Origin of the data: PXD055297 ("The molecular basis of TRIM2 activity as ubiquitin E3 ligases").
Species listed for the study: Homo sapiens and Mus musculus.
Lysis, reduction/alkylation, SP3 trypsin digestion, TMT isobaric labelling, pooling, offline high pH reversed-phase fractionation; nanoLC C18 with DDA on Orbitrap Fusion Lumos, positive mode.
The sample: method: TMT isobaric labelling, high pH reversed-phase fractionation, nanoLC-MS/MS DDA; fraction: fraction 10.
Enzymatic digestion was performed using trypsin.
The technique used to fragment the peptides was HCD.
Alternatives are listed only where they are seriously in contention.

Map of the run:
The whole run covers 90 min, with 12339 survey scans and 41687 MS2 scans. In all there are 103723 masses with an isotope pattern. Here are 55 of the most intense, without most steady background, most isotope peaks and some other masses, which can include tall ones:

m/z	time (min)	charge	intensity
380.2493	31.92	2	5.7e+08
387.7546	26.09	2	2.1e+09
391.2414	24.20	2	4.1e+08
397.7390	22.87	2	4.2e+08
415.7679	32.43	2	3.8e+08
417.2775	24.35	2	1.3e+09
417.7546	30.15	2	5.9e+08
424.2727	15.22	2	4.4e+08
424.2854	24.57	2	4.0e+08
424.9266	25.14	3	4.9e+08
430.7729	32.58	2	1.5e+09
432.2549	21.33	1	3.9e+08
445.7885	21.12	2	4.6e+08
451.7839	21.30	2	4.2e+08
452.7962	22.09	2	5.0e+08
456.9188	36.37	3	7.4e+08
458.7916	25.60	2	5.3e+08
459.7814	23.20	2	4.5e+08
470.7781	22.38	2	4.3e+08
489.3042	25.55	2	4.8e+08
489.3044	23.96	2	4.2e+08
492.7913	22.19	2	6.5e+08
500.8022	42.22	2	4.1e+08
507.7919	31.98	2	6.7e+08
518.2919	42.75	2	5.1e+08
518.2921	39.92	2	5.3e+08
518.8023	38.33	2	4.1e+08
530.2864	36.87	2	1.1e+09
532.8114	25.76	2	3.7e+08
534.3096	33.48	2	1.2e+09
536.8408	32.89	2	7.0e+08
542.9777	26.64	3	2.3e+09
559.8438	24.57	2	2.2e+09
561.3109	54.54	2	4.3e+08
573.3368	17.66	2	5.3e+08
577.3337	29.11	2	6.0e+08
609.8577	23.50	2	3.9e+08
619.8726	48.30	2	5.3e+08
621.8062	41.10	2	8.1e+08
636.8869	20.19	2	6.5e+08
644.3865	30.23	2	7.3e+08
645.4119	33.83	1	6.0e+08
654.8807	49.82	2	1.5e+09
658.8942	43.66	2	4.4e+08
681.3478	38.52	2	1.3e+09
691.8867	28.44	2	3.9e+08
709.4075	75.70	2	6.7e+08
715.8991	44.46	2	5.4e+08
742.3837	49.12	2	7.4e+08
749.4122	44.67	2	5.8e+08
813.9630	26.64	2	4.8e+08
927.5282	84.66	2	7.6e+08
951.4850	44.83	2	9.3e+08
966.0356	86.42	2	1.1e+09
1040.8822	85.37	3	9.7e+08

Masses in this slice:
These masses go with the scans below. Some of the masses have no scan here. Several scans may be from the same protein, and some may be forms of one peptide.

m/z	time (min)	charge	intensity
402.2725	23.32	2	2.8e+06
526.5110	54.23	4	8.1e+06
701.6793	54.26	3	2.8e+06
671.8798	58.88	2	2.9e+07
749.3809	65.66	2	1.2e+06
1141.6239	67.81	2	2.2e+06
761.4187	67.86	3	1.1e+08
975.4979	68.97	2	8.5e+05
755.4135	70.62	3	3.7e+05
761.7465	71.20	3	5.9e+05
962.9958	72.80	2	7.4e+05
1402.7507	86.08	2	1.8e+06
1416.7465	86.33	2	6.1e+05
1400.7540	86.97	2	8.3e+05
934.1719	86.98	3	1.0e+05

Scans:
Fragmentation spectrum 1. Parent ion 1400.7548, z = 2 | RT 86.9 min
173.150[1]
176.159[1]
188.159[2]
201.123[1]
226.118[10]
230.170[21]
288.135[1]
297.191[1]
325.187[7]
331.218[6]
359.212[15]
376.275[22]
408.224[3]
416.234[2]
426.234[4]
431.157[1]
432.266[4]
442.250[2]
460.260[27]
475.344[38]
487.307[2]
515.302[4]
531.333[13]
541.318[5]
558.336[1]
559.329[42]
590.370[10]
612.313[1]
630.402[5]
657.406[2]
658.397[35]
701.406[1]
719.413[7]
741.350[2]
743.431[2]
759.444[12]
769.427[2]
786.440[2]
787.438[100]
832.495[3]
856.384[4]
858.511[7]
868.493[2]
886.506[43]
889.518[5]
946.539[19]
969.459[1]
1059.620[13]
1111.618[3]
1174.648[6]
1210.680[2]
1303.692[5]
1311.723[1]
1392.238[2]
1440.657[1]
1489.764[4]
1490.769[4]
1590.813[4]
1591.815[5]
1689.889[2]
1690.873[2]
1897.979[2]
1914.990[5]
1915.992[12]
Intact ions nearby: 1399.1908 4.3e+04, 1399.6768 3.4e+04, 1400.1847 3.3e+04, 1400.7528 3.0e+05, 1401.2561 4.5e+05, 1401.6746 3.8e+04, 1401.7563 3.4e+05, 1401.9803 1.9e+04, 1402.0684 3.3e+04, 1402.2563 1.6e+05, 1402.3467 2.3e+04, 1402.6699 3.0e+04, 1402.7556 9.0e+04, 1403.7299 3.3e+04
Peak labels: 376.28 is y1 +K(tmt); 475.34 is y2 +V; 590.37 is y3 +D; 719.41 is y4 +E; 832.50 is y5 +L; 889.52 is y6 +G; 946.54 is y7 +G; 1059.62 is y8 +I; 1174.65 is y9 +D; 1303.69 is y10 +E; 1489.76 is y11 +W; 1590.81 is y12 +T; 1689.89 is y13 +V; 1914.99 is y15 +PQ; 359.21 is b1 +(tmt)-E; 460.26 is b2 +T; 559.33 is b3 +V; 658.40 is b4 +V; 787.44 is b5 +E; 886.51 is b6 +V; 1111.62 is b8 +PQ; 1210.68 is b9 +V; 1311.72 is b10 +T; 701.41 is y4-18; 1897.98 is y15-17; 442.25 is b2-18; 541.32 is b3-18; 769.43 is b5-18; 868.49 is b6-18; 331.22 is a1; 432.27 is a2; 531.33 is a3; 630.40 is a4; 759.44 is a5; 858.51 is a6; 1392.24 is prec-17^2; 201.12 is internal TV; 226.12 is internal PQ; 288.14 is internal TW; 325.19 is internal VPQ; 426.23 is internal PQVT; 431.16 is internal WED; 612.31 is internal PQVTW; 741.35 is internal PQVTWE; 230.17 is whole tag; 1490.77 is y11 M+1; 1591.82 is y12 M+1; 1915.99 is y15 M+1
Peptide: (tmt)-ETVVEVPQVTWEDIGGLEDVK(tmt)
Confidence: 99%
Protein: Transitional endoplasmic reticulum ATPase (Vcp, Q01853)

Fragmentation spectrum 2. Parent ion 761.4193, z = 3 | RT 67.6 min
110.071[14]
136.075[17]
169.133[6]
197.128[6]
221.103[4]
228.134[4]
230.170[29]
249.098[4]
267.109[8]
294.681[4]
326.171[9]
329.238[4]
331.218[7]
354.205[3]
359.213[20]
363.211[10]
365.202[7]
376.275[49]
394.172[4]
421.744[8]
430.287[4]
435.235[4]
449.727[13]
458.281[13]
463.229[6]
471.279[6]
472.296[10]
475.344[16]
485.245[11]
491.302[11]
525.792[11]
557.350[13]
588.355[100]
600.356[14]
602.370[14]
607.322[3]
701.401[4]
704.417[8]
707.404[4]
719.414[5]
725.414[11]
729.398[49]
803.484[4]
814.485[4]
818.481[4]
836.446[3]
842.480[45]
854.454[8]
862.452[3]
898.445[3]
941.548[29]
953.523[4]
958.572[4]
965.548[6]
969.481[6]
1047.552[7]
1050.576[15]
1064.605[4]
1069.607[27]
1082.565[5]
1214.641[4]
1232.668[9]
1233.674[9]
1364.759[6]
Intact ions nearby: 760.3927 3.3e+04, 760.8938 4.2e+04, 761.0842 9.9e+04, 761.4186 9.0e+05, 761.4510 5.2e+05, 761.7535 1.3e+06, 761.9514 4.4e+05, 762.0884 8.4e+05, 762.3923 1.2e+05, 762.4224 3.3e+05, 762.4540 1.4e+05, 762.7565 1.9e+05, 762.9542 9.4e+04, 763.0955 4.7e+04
Peak labels: 376.28 is y1 +K(tmt); 491.30 is y2 +D; 588.36 is y3 +P; 294.68 is y3^2; 725.41 is y4 +H; 363.21 is y4^2; 854.45 is y5 +E; 953.52 is y6 +V; 1050.58 is y7 +P; 525.79 is y7^2; 607.32 is y8^2 +Y; 359.21 is b1 +(tmt)-E; 472.30 is b2 +L; 600.36 is b3 +Q; 729.40 is b4 +E; 842.48 is b5 +L; 941.55 is b6 +V; 1069.61 is b7 +Q; 1232.67 is b8 +Y; 707.40 is y4-18; 354.21 is y4-18^2; 836.45 is y5-18; 331.22 is a1; 701.40 is a4; 814.49 is a5; 169.13 is internal PV-28; 197.13 is internal PV; 228.13 is internal VQ; 249.10 is internal EH-18; 267.11 is internal EH; 326.17 is internal PVE; 463.23 is internal PVEH; 110.07 is imm. H; 136.08 is imm. Y; 230.17 is whole tag; 1233.67 is b8 M+1
Peptide: (tmt)-ELQELVQYPVEHPDK(tmt)
Confidence: 99%
Protein: Transitional endoplasmic reticulum ATPase (Vcp, Q01853)

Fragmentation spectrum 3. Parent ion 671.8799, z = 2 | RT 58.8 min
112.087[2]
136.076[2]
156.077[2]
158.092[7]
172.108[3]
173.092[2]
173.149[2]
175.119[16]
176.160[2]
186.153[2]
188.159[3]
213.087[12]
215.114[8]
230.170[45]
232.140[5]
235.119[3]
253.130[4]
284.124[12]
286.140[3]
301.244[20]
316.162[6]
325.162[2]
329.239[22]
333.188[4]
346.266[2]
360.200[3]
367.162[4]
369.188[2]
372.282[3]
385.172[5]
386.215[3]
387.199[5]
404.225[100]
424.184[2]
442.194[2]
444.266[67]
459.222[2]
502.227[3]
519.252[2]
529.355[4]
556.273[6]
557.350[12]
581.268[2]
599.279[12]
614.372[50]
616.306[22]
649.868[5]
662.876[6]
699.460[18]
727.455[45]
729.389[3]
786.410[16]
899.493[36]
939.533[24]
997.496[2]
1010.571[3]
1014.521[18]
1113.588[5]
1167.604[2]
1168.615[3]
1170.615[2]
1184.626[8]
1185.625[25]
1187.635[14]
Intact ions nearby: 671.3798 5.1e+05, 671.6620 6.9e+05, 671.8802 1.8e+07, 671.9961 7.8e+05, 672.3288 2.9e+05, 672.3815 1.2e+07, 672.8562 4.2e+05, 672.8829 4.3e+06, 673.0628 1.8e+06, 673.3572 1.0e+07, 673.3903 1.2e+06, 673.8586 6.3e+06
Peak labels: 175.12 is y1 +R; 232.14 is y2 +G; 333.19 is y3 +T; 404.23 is y4 +A; 519.25 is y5 +D; 616.31 is y6 +P; 729.39 is y7 +I; 786.41 is y8 +G; 899.49 is y9 +I; 1014.52 is y10 +D; 329.24 is b1 +(tmt)-V; 444.27 is b2 +D; 557.35 is b3 +I; 614.37 is b4 +G; 727.46 is b5 +I; 939.53 is b7 +PD; 1010.57 is b8 +A; 158.09 is y1-17; 215.11 is y2-17; 316.16 is y3-17; 386.22 is y4-18; 387.20 is y4-17; 502.23 is y5-17; 599.28 is y6-17; 997.50 is y10-17; 301.24 is a1; 529.36 is a3; 699.46 is a5; 662.88 is prec-18^2; 173.09 is internal AT; 213.09 is internal PD; 284.12 is internal PDA; 286.14 is internal DIG; 385.17 is internal PDAT; 442.19 is internal PDATG; 112.09 is imm. R-17; 230.17 is whole tag
Peptide: (tmt)-VDIGIPDATGR
Confidence: 99%
Protein: Transitional endoplasmic reticulum ATPase (Vcp, Q01853)

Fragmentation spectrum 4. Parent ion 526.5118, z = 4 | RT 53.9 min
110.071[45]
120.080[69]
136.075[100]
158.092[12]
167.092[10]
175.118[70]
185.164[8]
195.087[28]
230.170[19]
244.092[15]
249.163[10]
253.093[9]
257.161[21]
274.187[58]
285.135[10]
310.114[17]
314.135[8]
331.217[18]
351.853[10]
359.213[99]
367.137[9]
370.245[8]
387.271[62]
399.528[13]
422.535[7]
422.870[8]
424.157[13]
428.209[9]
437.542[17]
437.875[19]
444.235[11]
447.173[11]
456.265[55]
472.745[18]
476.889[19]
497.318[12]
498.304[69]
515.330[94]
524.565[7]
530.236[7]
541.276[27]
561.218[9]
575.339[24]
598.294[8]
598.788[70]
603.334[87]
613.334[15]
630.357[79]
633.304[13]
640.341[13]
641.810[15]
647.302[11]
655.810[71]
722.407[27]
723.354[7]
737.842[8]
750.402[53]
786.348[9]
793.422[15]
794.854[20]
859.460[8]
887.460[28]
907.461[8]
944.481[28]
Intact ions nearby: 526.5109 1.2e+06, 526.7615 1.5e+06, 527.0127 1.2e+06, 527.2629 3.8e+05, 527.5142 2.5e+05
Peak labels: 175.12 is y1 +R; 274.19 is y2 +V; 387.27 is y3 +L; 515.33 is y4 +Q; 630.36 is y5 +D; 793.42 is y6 +Y; 907.46 is y7 +N; 359.21 is b1 +(tmt)-E; 456.27 is b2 +P; 603.33 is b3 +F; 750.40 is b4 +F; 887.46 is b5 +H; 444.24 is b5^2; 944.48 is b6 +G; 472.75 is b6^2; 541.28 is b7^2 +H; 598.79 is b8^2 +D; 399.53 is b8^3; 655.81 is b9^2 +N; 437.54 is b9^3; 794.85 is b11^2 +YD; 530.24 is b11^3; 158.09 is y1-17; 257.16 is y2-17; 370.25 is y3-17; 497.32 is y4-18; 498.30 is y4-17; 613.33 is y5-17; 647.30 is b9-17^2; 786.35 is b11-17^2; 331.22 is a1; 575.34 is a3; 722.41 is a4; 167.09 is internal HG-28; 195.09 is internal HG; 244.09 is internal DQ; 253.09 is internal HD; 285.14 is internal FH; 310.11 is internal GHD; 367.14 is internal HDN; 424.16 is internal GHDN; 447.17 is internal HGHD; 110.07 is imm. H; 120.08 is imm. F; 136.08 is imm. Y; 230.17 is whole tag; 437.88 is b9^3 M+1
Peptide: (tmt)-EPFFHGHDNYDQLVR
Confidence: 99%
Protein: Casein kinase II subunit alpha (Csnk2a1, Q60737)

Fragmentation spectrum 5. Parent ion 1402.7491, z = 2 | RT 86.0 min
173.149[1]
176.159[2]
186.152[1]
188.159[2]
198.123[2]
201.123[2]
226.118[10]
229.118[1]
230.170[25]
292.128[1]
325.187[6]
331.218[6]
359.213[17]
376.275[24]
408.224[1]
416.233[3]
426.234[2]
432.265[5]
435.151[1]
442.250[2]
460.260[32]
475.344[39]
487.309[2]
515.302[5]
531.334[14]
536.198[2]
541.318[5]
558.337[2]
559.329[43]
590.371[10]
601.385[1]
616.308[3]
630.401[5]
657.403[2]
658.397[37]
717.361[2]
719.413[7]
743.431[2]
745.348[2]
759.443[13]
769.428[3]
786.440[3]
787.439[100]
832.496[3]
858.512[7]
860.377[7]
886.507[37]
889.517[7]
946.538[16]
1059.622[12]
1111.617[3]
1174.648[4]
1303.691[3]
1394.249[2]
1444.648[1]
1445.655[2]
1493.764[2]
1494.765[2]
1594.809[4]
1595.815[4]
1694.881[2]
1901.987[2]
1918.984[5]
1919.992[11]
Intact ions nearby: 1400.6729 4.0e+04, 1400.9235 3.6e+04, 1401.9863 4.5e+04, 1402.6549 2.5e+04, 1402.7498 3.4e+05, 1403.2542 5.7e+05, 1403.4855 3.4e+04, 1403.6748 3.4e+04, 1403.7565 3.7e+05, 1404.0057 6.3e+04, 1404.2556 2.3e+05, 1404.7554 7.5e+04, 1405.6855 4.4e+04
Compared with scan 1, this peptide measures about 3.99 Da heavier. Recurring here: that scan's y3, y4, y5, y6, y7, y8, y9 and y10. Moved by the same mass: that scan's y11 to 1493.76, y12 to 1594.81, y15 to 1918.98.
Peak labels: 376.28 is y1 +K(tmt); 475.34 is y2 +V; 590.37 is y3 +D; 719.41 is y4 +E; 832.50 is y5 +L; 889.52 is y6 +G; 946.54 is y7 +G; 1059.62 is y8 +I; 1174.65 is y9 +D; 1303.69 is y10 +E; 1493.76 is y11 +W(kyn); 1594.81 is y12 +T; 1918.98 is y15 +PQV; 359.21 is b1 +(tmt)-E; 460.26 is b2 +T; 559.33 is b3 +V; 658.40 is b4 +V; 787.44 is b5 +E; 886.51 is b6 +V; 1111.62 is b8 +PQ; 442.25 is b2-18; 541.32 is b3-18; 769.43 is b5-18; 331.22 is a1; 432.27 is a2; 531.33 is a3; 630.40 is a4; 759.44 is a5; 858.51 is a6; 198.12 is internal PQ-28; 201.12 is internal TV; 226.12 is internal PQ; 229.12 is internal VE; 292.13 is internal TW(kyn); 325.19 is internal VPQ; 426.23 is internal PQVT; 435.15 is internal W(kyn)ED; 536.20 is internal TW(kyn)ED; 616.31 is internal PQVTW(kyn); 745.35 is internal PQVTW(kyn)E; 230.17 is whole tag; 1494.77 is y11 M+1; 1595.82 is y12 M+1; 1919.99 is y15 M+1
Peptide: (tmt)-ETVVEVPQVTW(kyn)EDIGGLEDVK(tmt)
Confidence: 90%
Protein: Transitional endoplasmic reticulum ATPase (Vcp, Q01853)

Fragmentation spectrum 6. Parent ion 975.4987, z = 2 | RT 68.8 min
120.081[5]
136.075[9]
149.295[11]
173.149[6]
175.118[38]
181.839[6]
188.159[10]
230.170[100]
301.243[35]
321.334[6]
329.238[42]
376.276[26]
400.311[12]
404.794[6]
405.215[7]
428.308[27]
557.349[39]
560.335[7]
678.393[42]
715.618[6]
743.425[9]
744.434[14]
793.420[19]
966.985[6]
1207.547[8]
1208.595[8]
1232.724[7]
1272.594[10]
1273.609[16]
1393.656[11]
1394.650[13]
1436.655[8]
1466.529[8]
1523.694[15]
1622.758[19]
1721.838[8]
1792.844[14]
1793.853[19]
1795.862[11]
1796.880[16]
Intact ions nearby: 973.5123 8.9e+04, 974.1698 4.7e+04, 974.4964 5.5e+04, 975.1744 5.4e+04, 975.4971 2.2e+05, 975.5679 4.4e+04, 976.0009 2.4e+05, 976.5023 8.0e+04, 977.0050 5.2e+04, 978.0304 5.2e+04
Peak labels: 175.12 is y1 +R; 678.39 is y5; 793.42 is y6 +D; 1207.55 is y10; 1393.66 is y11 +W; 329.24 is b1 +(tmt)-V; 428.31 is b2 +V; 557.35 is b3 +E; 743.43 is b4 +W; 1272.59 is b9; 301.24 is a1; 400.31 is a2; 966.99 is prec-17^2; 405.22 is internal YQL; 136.08 is imm. Y; 230.17 is whole tag; 1394.65 is y11 M+1
Peptide: (tmt)-VVEWGNQDDYQLVR
Confidence: 99%
Protein: Casein kinase II subunit alpha (Csnk2a1, Q60737) (or a close relative)

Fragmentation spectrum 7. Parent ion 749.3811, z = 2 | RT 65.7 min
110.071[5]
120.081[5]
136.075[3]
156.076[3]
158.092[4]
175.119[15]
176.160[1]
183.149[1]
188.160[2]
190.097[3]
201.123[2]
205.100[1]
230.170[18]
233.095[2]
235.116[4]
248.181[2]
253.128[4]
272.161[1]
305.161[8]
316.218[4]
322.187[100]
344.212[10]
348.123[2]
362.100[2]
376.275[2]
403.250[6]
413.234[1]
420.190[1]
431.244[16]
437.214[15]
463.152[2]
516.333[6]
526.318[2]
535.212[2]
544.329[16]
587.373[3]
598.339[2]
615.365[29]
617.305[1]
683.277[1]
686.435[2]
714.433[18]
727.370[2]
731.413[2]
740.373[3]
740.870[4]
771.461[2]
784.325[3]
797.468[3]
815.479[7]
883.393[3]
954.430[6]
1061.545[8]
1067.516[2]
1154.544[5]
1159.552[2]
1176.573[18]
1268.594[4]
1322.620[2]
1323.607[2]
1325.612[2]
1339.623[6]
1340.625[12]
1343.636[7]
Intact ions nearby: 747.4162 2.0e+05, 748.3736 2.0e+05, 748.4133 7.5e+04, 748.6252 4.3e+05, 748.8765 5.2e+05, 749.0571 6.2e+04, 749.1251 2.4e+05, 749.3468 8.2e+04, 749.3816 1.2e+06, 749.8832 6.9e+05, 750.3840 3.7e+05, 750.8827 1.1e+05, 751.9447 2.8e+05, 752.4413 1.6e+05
Peak labels: 175.12 is y1 +R; 322.19 is y2 +F; 437.21 is y3 +D; 683.28 is y5 +MD; 784.33 is y6 +T; 883.39 is y7 +V; 954.43 is y8 +A; 1067.52 is y9 +L; 1154.54 is y10 +S; 344.21 is b1 +(tmt)-N; 431.24 is b2 +S; 544.33 is b3 +L; 615.37 is b4 +A; 714.43 is b5 +V; 815.48 is b6 +T; 1061.55 is b8 +MD; 1176.57 is b9 +D; 158.09 is y1-17; 305.16 is y2-17; 420.19 is y3-17; 535.21 is y4-17; 413.23 is b2-18; 526.32 is b3-18; 598.34 is b4-17; 797.47 is b6-18; 1159.55 is b9-17; 316.22 is a1; 403.25 is a2; 516.33 is a3; 587.37 is a4; 686.44 is a5; 740.37 is prec-18^2; 740.87 is prec-17^2; 201.12 is internal SL; 205.10 is internal TM-28; 233.10 is internal TM; 272.16 is internal SLA; 348.12 is internal TMD; 362.10 is internal MDD; 120.08 is imm. F; 230.17 is whole tag
Peptide: (tmt)-NSLAVTMDDFR
Confidence: 99%
Protein: Transitional endoplasmic reticulum ATPase (Vcp, Q01853)

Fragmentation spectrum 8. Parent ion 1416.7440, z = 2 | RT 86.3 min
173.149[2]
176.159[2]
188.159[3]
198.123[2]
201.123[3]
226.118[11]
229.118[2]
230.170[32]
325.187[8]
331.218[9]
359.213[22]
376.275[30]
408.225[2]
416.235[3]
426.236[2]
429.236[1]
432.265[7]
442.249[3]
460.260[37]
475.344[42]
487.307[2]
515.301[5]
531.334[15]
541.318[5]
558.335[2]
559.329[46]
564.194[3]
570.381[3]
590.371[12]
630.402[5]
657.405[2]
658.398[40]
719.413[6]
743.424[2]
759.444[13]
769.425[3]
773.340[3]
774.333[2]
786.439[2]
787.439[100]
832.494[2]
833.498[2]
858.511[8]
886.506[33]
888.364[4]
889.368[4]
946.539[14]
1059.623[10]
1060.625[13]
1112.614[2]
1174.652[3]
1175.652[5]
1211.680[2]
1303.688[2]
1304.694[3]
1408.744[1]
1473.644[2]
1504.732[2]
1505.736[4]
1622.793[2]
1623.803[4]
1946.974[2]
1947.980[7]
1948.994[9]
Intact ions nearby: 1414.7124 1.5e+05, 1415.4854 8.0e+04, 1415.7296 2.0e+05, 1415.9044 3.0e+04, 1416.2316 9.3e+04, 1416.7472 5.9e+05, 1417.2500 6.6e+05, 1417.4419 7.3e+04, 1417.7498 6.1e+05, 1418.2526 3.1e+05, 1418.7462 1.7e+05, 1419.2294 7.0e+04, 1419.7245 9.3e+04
Compared with scan 1, the neutral mass is about 31.98 Da heavier. The peaks in common include scan 1's y2, y3, y4, y5, y7, y8, y9 and y10. Shifted by that mass: scan 1's y15 to 1946.97.
Peak labels: 376.28 is y1 +K(tmt); 475.34 is y2 +V; 590.37 is y3 +D; 719.41 is y4 +E; 832.49 is y5 +L; 946.54 is y7 +GG; 1059.62 is y8 +I; 1174.65 is y9 +D; 1303.69 is y10 +E; 1946.97 is y15; 359.21 is b1 +(tmt)-E; 460.26 is b2 +T; 559.33 is b3 +V; 658.40 is b4 +V; 787.44 is b5 +E; 886.51 is b6 +V; 1504.73 is y11-17; 442.25 is b2-18; 541.32 is b3-18; 769.43 is b5-18; 331.22 is a1; 432.27 is a2; 531.33 is a3; 630.40 is a4; 759.44 is a5; 858.51 is a6; 198.12 is internal PQ-28; 201.12 is internal TV; 226.12 is internal PQ; 229.12 is internal VE; 325.19 is internal VPQ; 426.24 is internal PQVT; 429.24 is internal TVVE; 564.19 is internal TW(diox)ED; 773.34 is internal PQVTW(diox)E; 230.17 is whole tag; 833.50 is y5 M+1; 1060.63 is y8 M+1; 1175.65 is y9 M+1; 1505.74 is y11-17 M+1
Peptide: (tmt)-ETVVEVPQVTW(diox)EDIGGLEDVK(tmt)
Confidence: 90%
Protein: Transitional endoplasmic reticulum ATPase (Vcp, Q01853)

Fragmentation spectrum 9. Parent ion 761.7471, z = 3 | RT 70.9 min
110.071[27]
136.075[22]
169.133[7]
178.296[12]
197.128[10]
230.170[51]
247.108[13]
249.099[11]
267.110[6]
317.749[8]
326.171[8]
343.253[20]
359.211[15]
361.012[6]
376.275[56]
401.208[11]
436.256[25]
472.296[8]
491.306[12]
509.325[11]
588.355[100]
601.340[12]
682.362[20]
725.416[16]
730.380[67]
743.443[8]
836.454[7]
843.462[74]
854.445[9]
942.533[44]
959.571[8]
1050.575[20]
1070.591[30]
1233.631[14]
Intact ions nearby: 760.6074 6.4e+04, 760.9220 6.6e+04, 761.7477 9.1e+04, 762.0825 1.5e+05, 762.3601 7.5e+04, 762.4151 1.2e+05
Against scan 2, the neutral mass is about 0.98 Da heavier. Recurring here: that scan's b1, b2, y1, y2, y3, y4 and y7. Shifted by that mass: scan 2's b3 to 601.34, b4 to 730.38, b5 to 843.46, b6 to 942.53, b7 to 1070.59.
Peak labels: 376.28 is y1 +K(tmt); 491.31 is y2 +D; 588.36 is y3 +P; 725.42 is y4 +H; 1050.58 is y7 +PVE; 359.21 is b1 +(tmt)-E; 472.30 is b2 +L; 601.34 is b3 +Q(deam); 730.38 is b4 +E; 843.46 is b5 +L; 942.53 is b6 +V; 1070.59 is b7 +Q; 169.13 is internal PV-28; 197.13 is internal PV; 249.10 is internal EH-18; 267.11 is internal EH; 326.17 is internal PVE; 110.07 is imm. H; 136.08 is imm. Y; 230.17 is whole tag
Peptide: (tmt)-ELQ(deam)ELVQYPVEHPDK(tmt)
Confidence: 99%
Protein: Transitional endoplasmic reticulum ATPase (Vcp, Q01853)

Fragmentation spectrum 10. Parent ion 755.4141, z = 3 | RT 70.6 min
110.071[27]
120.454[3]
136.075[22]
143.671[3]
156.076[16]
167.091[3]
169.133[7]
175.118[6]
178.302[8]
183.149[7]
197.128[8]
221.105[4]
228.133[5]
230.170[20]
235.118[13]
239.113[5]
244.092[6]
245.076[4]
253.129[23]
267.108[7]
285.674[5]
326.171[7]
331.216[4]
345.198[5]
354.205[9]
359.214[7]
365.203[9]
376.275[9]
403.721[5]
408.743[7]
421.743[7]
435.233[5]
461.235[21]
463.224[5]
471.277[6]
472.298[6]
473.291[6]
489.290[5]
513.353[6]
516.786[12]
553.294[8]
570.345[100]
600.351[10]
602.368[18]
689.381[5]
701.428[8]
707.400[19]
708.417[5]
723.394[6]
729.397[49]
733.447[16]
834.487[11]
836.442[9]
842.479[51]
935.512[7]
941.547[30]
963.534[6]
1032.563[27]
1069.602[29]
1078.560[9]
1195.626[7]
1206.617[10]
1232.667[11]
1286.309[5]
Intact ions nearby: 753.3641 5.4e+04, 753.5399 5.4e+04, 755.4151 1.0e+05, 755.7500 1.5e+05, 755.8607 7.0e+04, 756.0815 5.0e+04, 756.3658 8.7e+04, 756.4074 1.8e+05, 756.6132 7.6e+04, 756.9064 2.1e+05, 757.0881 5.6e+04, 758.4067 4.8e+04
Compared with scan 2, this peptide measures about 18.02 Da lighter. The peaks in common include that scan's b2, b3, b4, b5, b6, b7, b8 and y1. Shifted by that mass, divided by the ion's charge: that scan's y2 to 473.29, y3 to 570.35, y3^2 to 285.67, y4 to 707.40, y4^2 to 354.21.
Peak labels: 376.28 is y1 +K(tmt); 473.29 is y2 +D(-h2o); 570.35 is y3 +P; 285.67 is y3^2; 707.40 is y4 +H; 354.21 is y4^2; 836.44 is y5 +E; 935.51 is y6 +V; 1032.56 is y7 +P; 516.79 is y7^2; 1195.63 is y8 +Y; 359.21 is b1 +(tmt)-E; 472.30 is b2 +L; 600.35 is b3 +Q; 729.40 is b4 +E; 842.48 is b5 +L; 941.55 is b6 +V; 1069.60 is b7 +Q; 1232.67 is b8 +Y; 345.20 is y4-18^2; 331.22 is a1; 169.13 is internal PV-28; 197.13 is internal PV; 228.13 is internal VQ; 235.12 is internal HP; 239.11 is internal EH-28; 267.11 is internal EH; 326.17 is internal PVE; 110.07 is imm. H; 136.08 is imm. Y; 230.17 is whole tag
Peptide: (tmt)-ELQELVQYPVEHPD(-h2o)K(tmt)
Confidence: 90%
Protein: Transitional endoplasmic reticulum ATPase (Vcp, Q01853)

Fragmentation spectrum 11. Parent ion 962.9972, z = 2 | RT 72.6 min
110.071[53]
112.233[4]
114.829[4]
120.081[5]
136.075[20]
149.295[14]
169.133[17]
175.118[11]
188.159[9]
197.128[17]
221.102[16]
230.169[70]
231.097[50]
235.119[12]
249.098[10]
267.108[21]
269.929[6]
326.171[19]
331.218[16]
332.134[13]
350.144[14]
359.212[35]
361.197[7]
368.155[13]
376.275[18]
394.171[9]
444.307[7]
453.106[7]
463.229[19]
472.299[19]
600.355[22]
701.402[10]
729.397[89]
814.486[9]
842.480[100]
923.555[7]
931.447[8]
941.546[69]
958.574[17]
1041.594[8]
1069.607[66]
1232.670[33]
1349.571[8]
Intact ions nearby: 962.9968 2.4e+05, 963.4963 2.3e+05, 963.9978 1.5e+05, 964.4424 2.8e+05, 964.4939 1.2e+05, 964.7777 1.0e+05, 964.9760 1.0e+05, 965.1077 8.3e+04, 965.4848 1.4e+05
Relative to scan 2, this peptide measures about 357.26 Da lighter. Shared peaks include scan 2's b1, b2, b3, b4, b5, b6, b7 and b8. Moved by the same mass: that scan's y3 to 231.10 (y2 here), y4 to 368.16 (y3 here).
Peak labels: 231.10 is y2 +PD; 368.16 is y3 +H; 359.21 is b1 +(tmt)-E; 472.30 is b2 +L; 600.36 is b3 +Q; 729.40 is b4 +E; 842.48 is b5 +L; 941.55 is b6 +V; 1069.61 is b7 +Q; 1232.67 is b8 +Y; 350.14 is y3-18; 331.22 is a1; 701.40 is a4; 814.49 is a5; 169.13 is internal PV-28; 197.13 is internal PV; 235.12 is internal HP; 249.10 is internal EH-18; 267.11 is internal EH; 326.17 is internal PVE; 463.23 is internal PVEH; 110.07 is imm. H; 136.08 is imm. Y; 230.17 is whole tag
Peptide: (tmt)-ELQELVQYPVEHPD
Confidence: 99%
Protein: Transitional endoplasmic reticulum ATPase (Vcp, Q01853)

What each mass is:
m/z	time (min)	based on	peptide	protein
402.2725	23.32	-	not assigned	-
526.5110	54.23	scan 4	(tmt)-EPFFHGHDNYDQLVR	Csnk2a1
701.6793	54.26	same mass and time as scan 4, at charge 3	(tmt)-EPFFHGHDNYDQLVR	Csnk2a1
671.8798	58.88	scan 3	(tmt)-VDIGIPDATGR	Vcp
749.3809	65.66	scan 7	(tmt)-NSLAVTMDDFR	Vcp
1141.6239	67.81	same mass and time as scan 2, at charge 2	(tmt)-ELQELVQYPVEHPDK(tmt)	Vcp
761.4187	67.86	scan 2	(tmt)-ELQELVQYPVEHPDK(tmt)	Vcp
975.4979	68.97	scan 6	(tmt)-VVEWGNQDDYQLVR	Csnk2a1 (or a close relative)
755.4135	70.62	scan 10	(tmt)-ELQELVQYPVEHPD(-h2o)K(tmt)	Vcp
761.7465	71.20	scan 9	(tmt)-ELQ(deam)ELVQYPVEHPDK(tmt)	Vcp
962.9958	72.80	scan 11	(tmt)-ELQELVQYPVEHPD	Vcp
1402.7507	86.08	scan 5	(tmt)-ETVVEVPQVTW(kyn)EDIGGLEDVK(tmt)	Vcp
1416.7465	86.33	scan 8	(tmt)-ETVVEVPQVTW(diox)EDIGGLEDVK(tmt)	Vcp
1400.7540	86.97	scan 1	(tmt)-ETVVEVPQVTWEDIGGLEDVK(tmt)	Vcp
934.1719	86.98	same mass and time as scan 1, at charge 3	(tmt)-ETVVEVPQVTWEDIGGLEDVK(tmt)	Vcp

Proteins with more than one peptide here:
- Scans 1, 2, 3, 5, 7, 8, 9, 10 and 11: 5 peptides of Transitional endoplasmic reticulum ATPase (Vcp, Q01853). These scans cover residues 367-377, 443-453, 466-486 and 488-502 of its 806 residues.
- Scans 4 and 6: 2 peptides of Casein kinase II subunit alpha (Csnk2a1, Q60737). These scans cover residues 30-43 and 230-244 of its 391 residues. 1 of the peptides could also come from a close relative.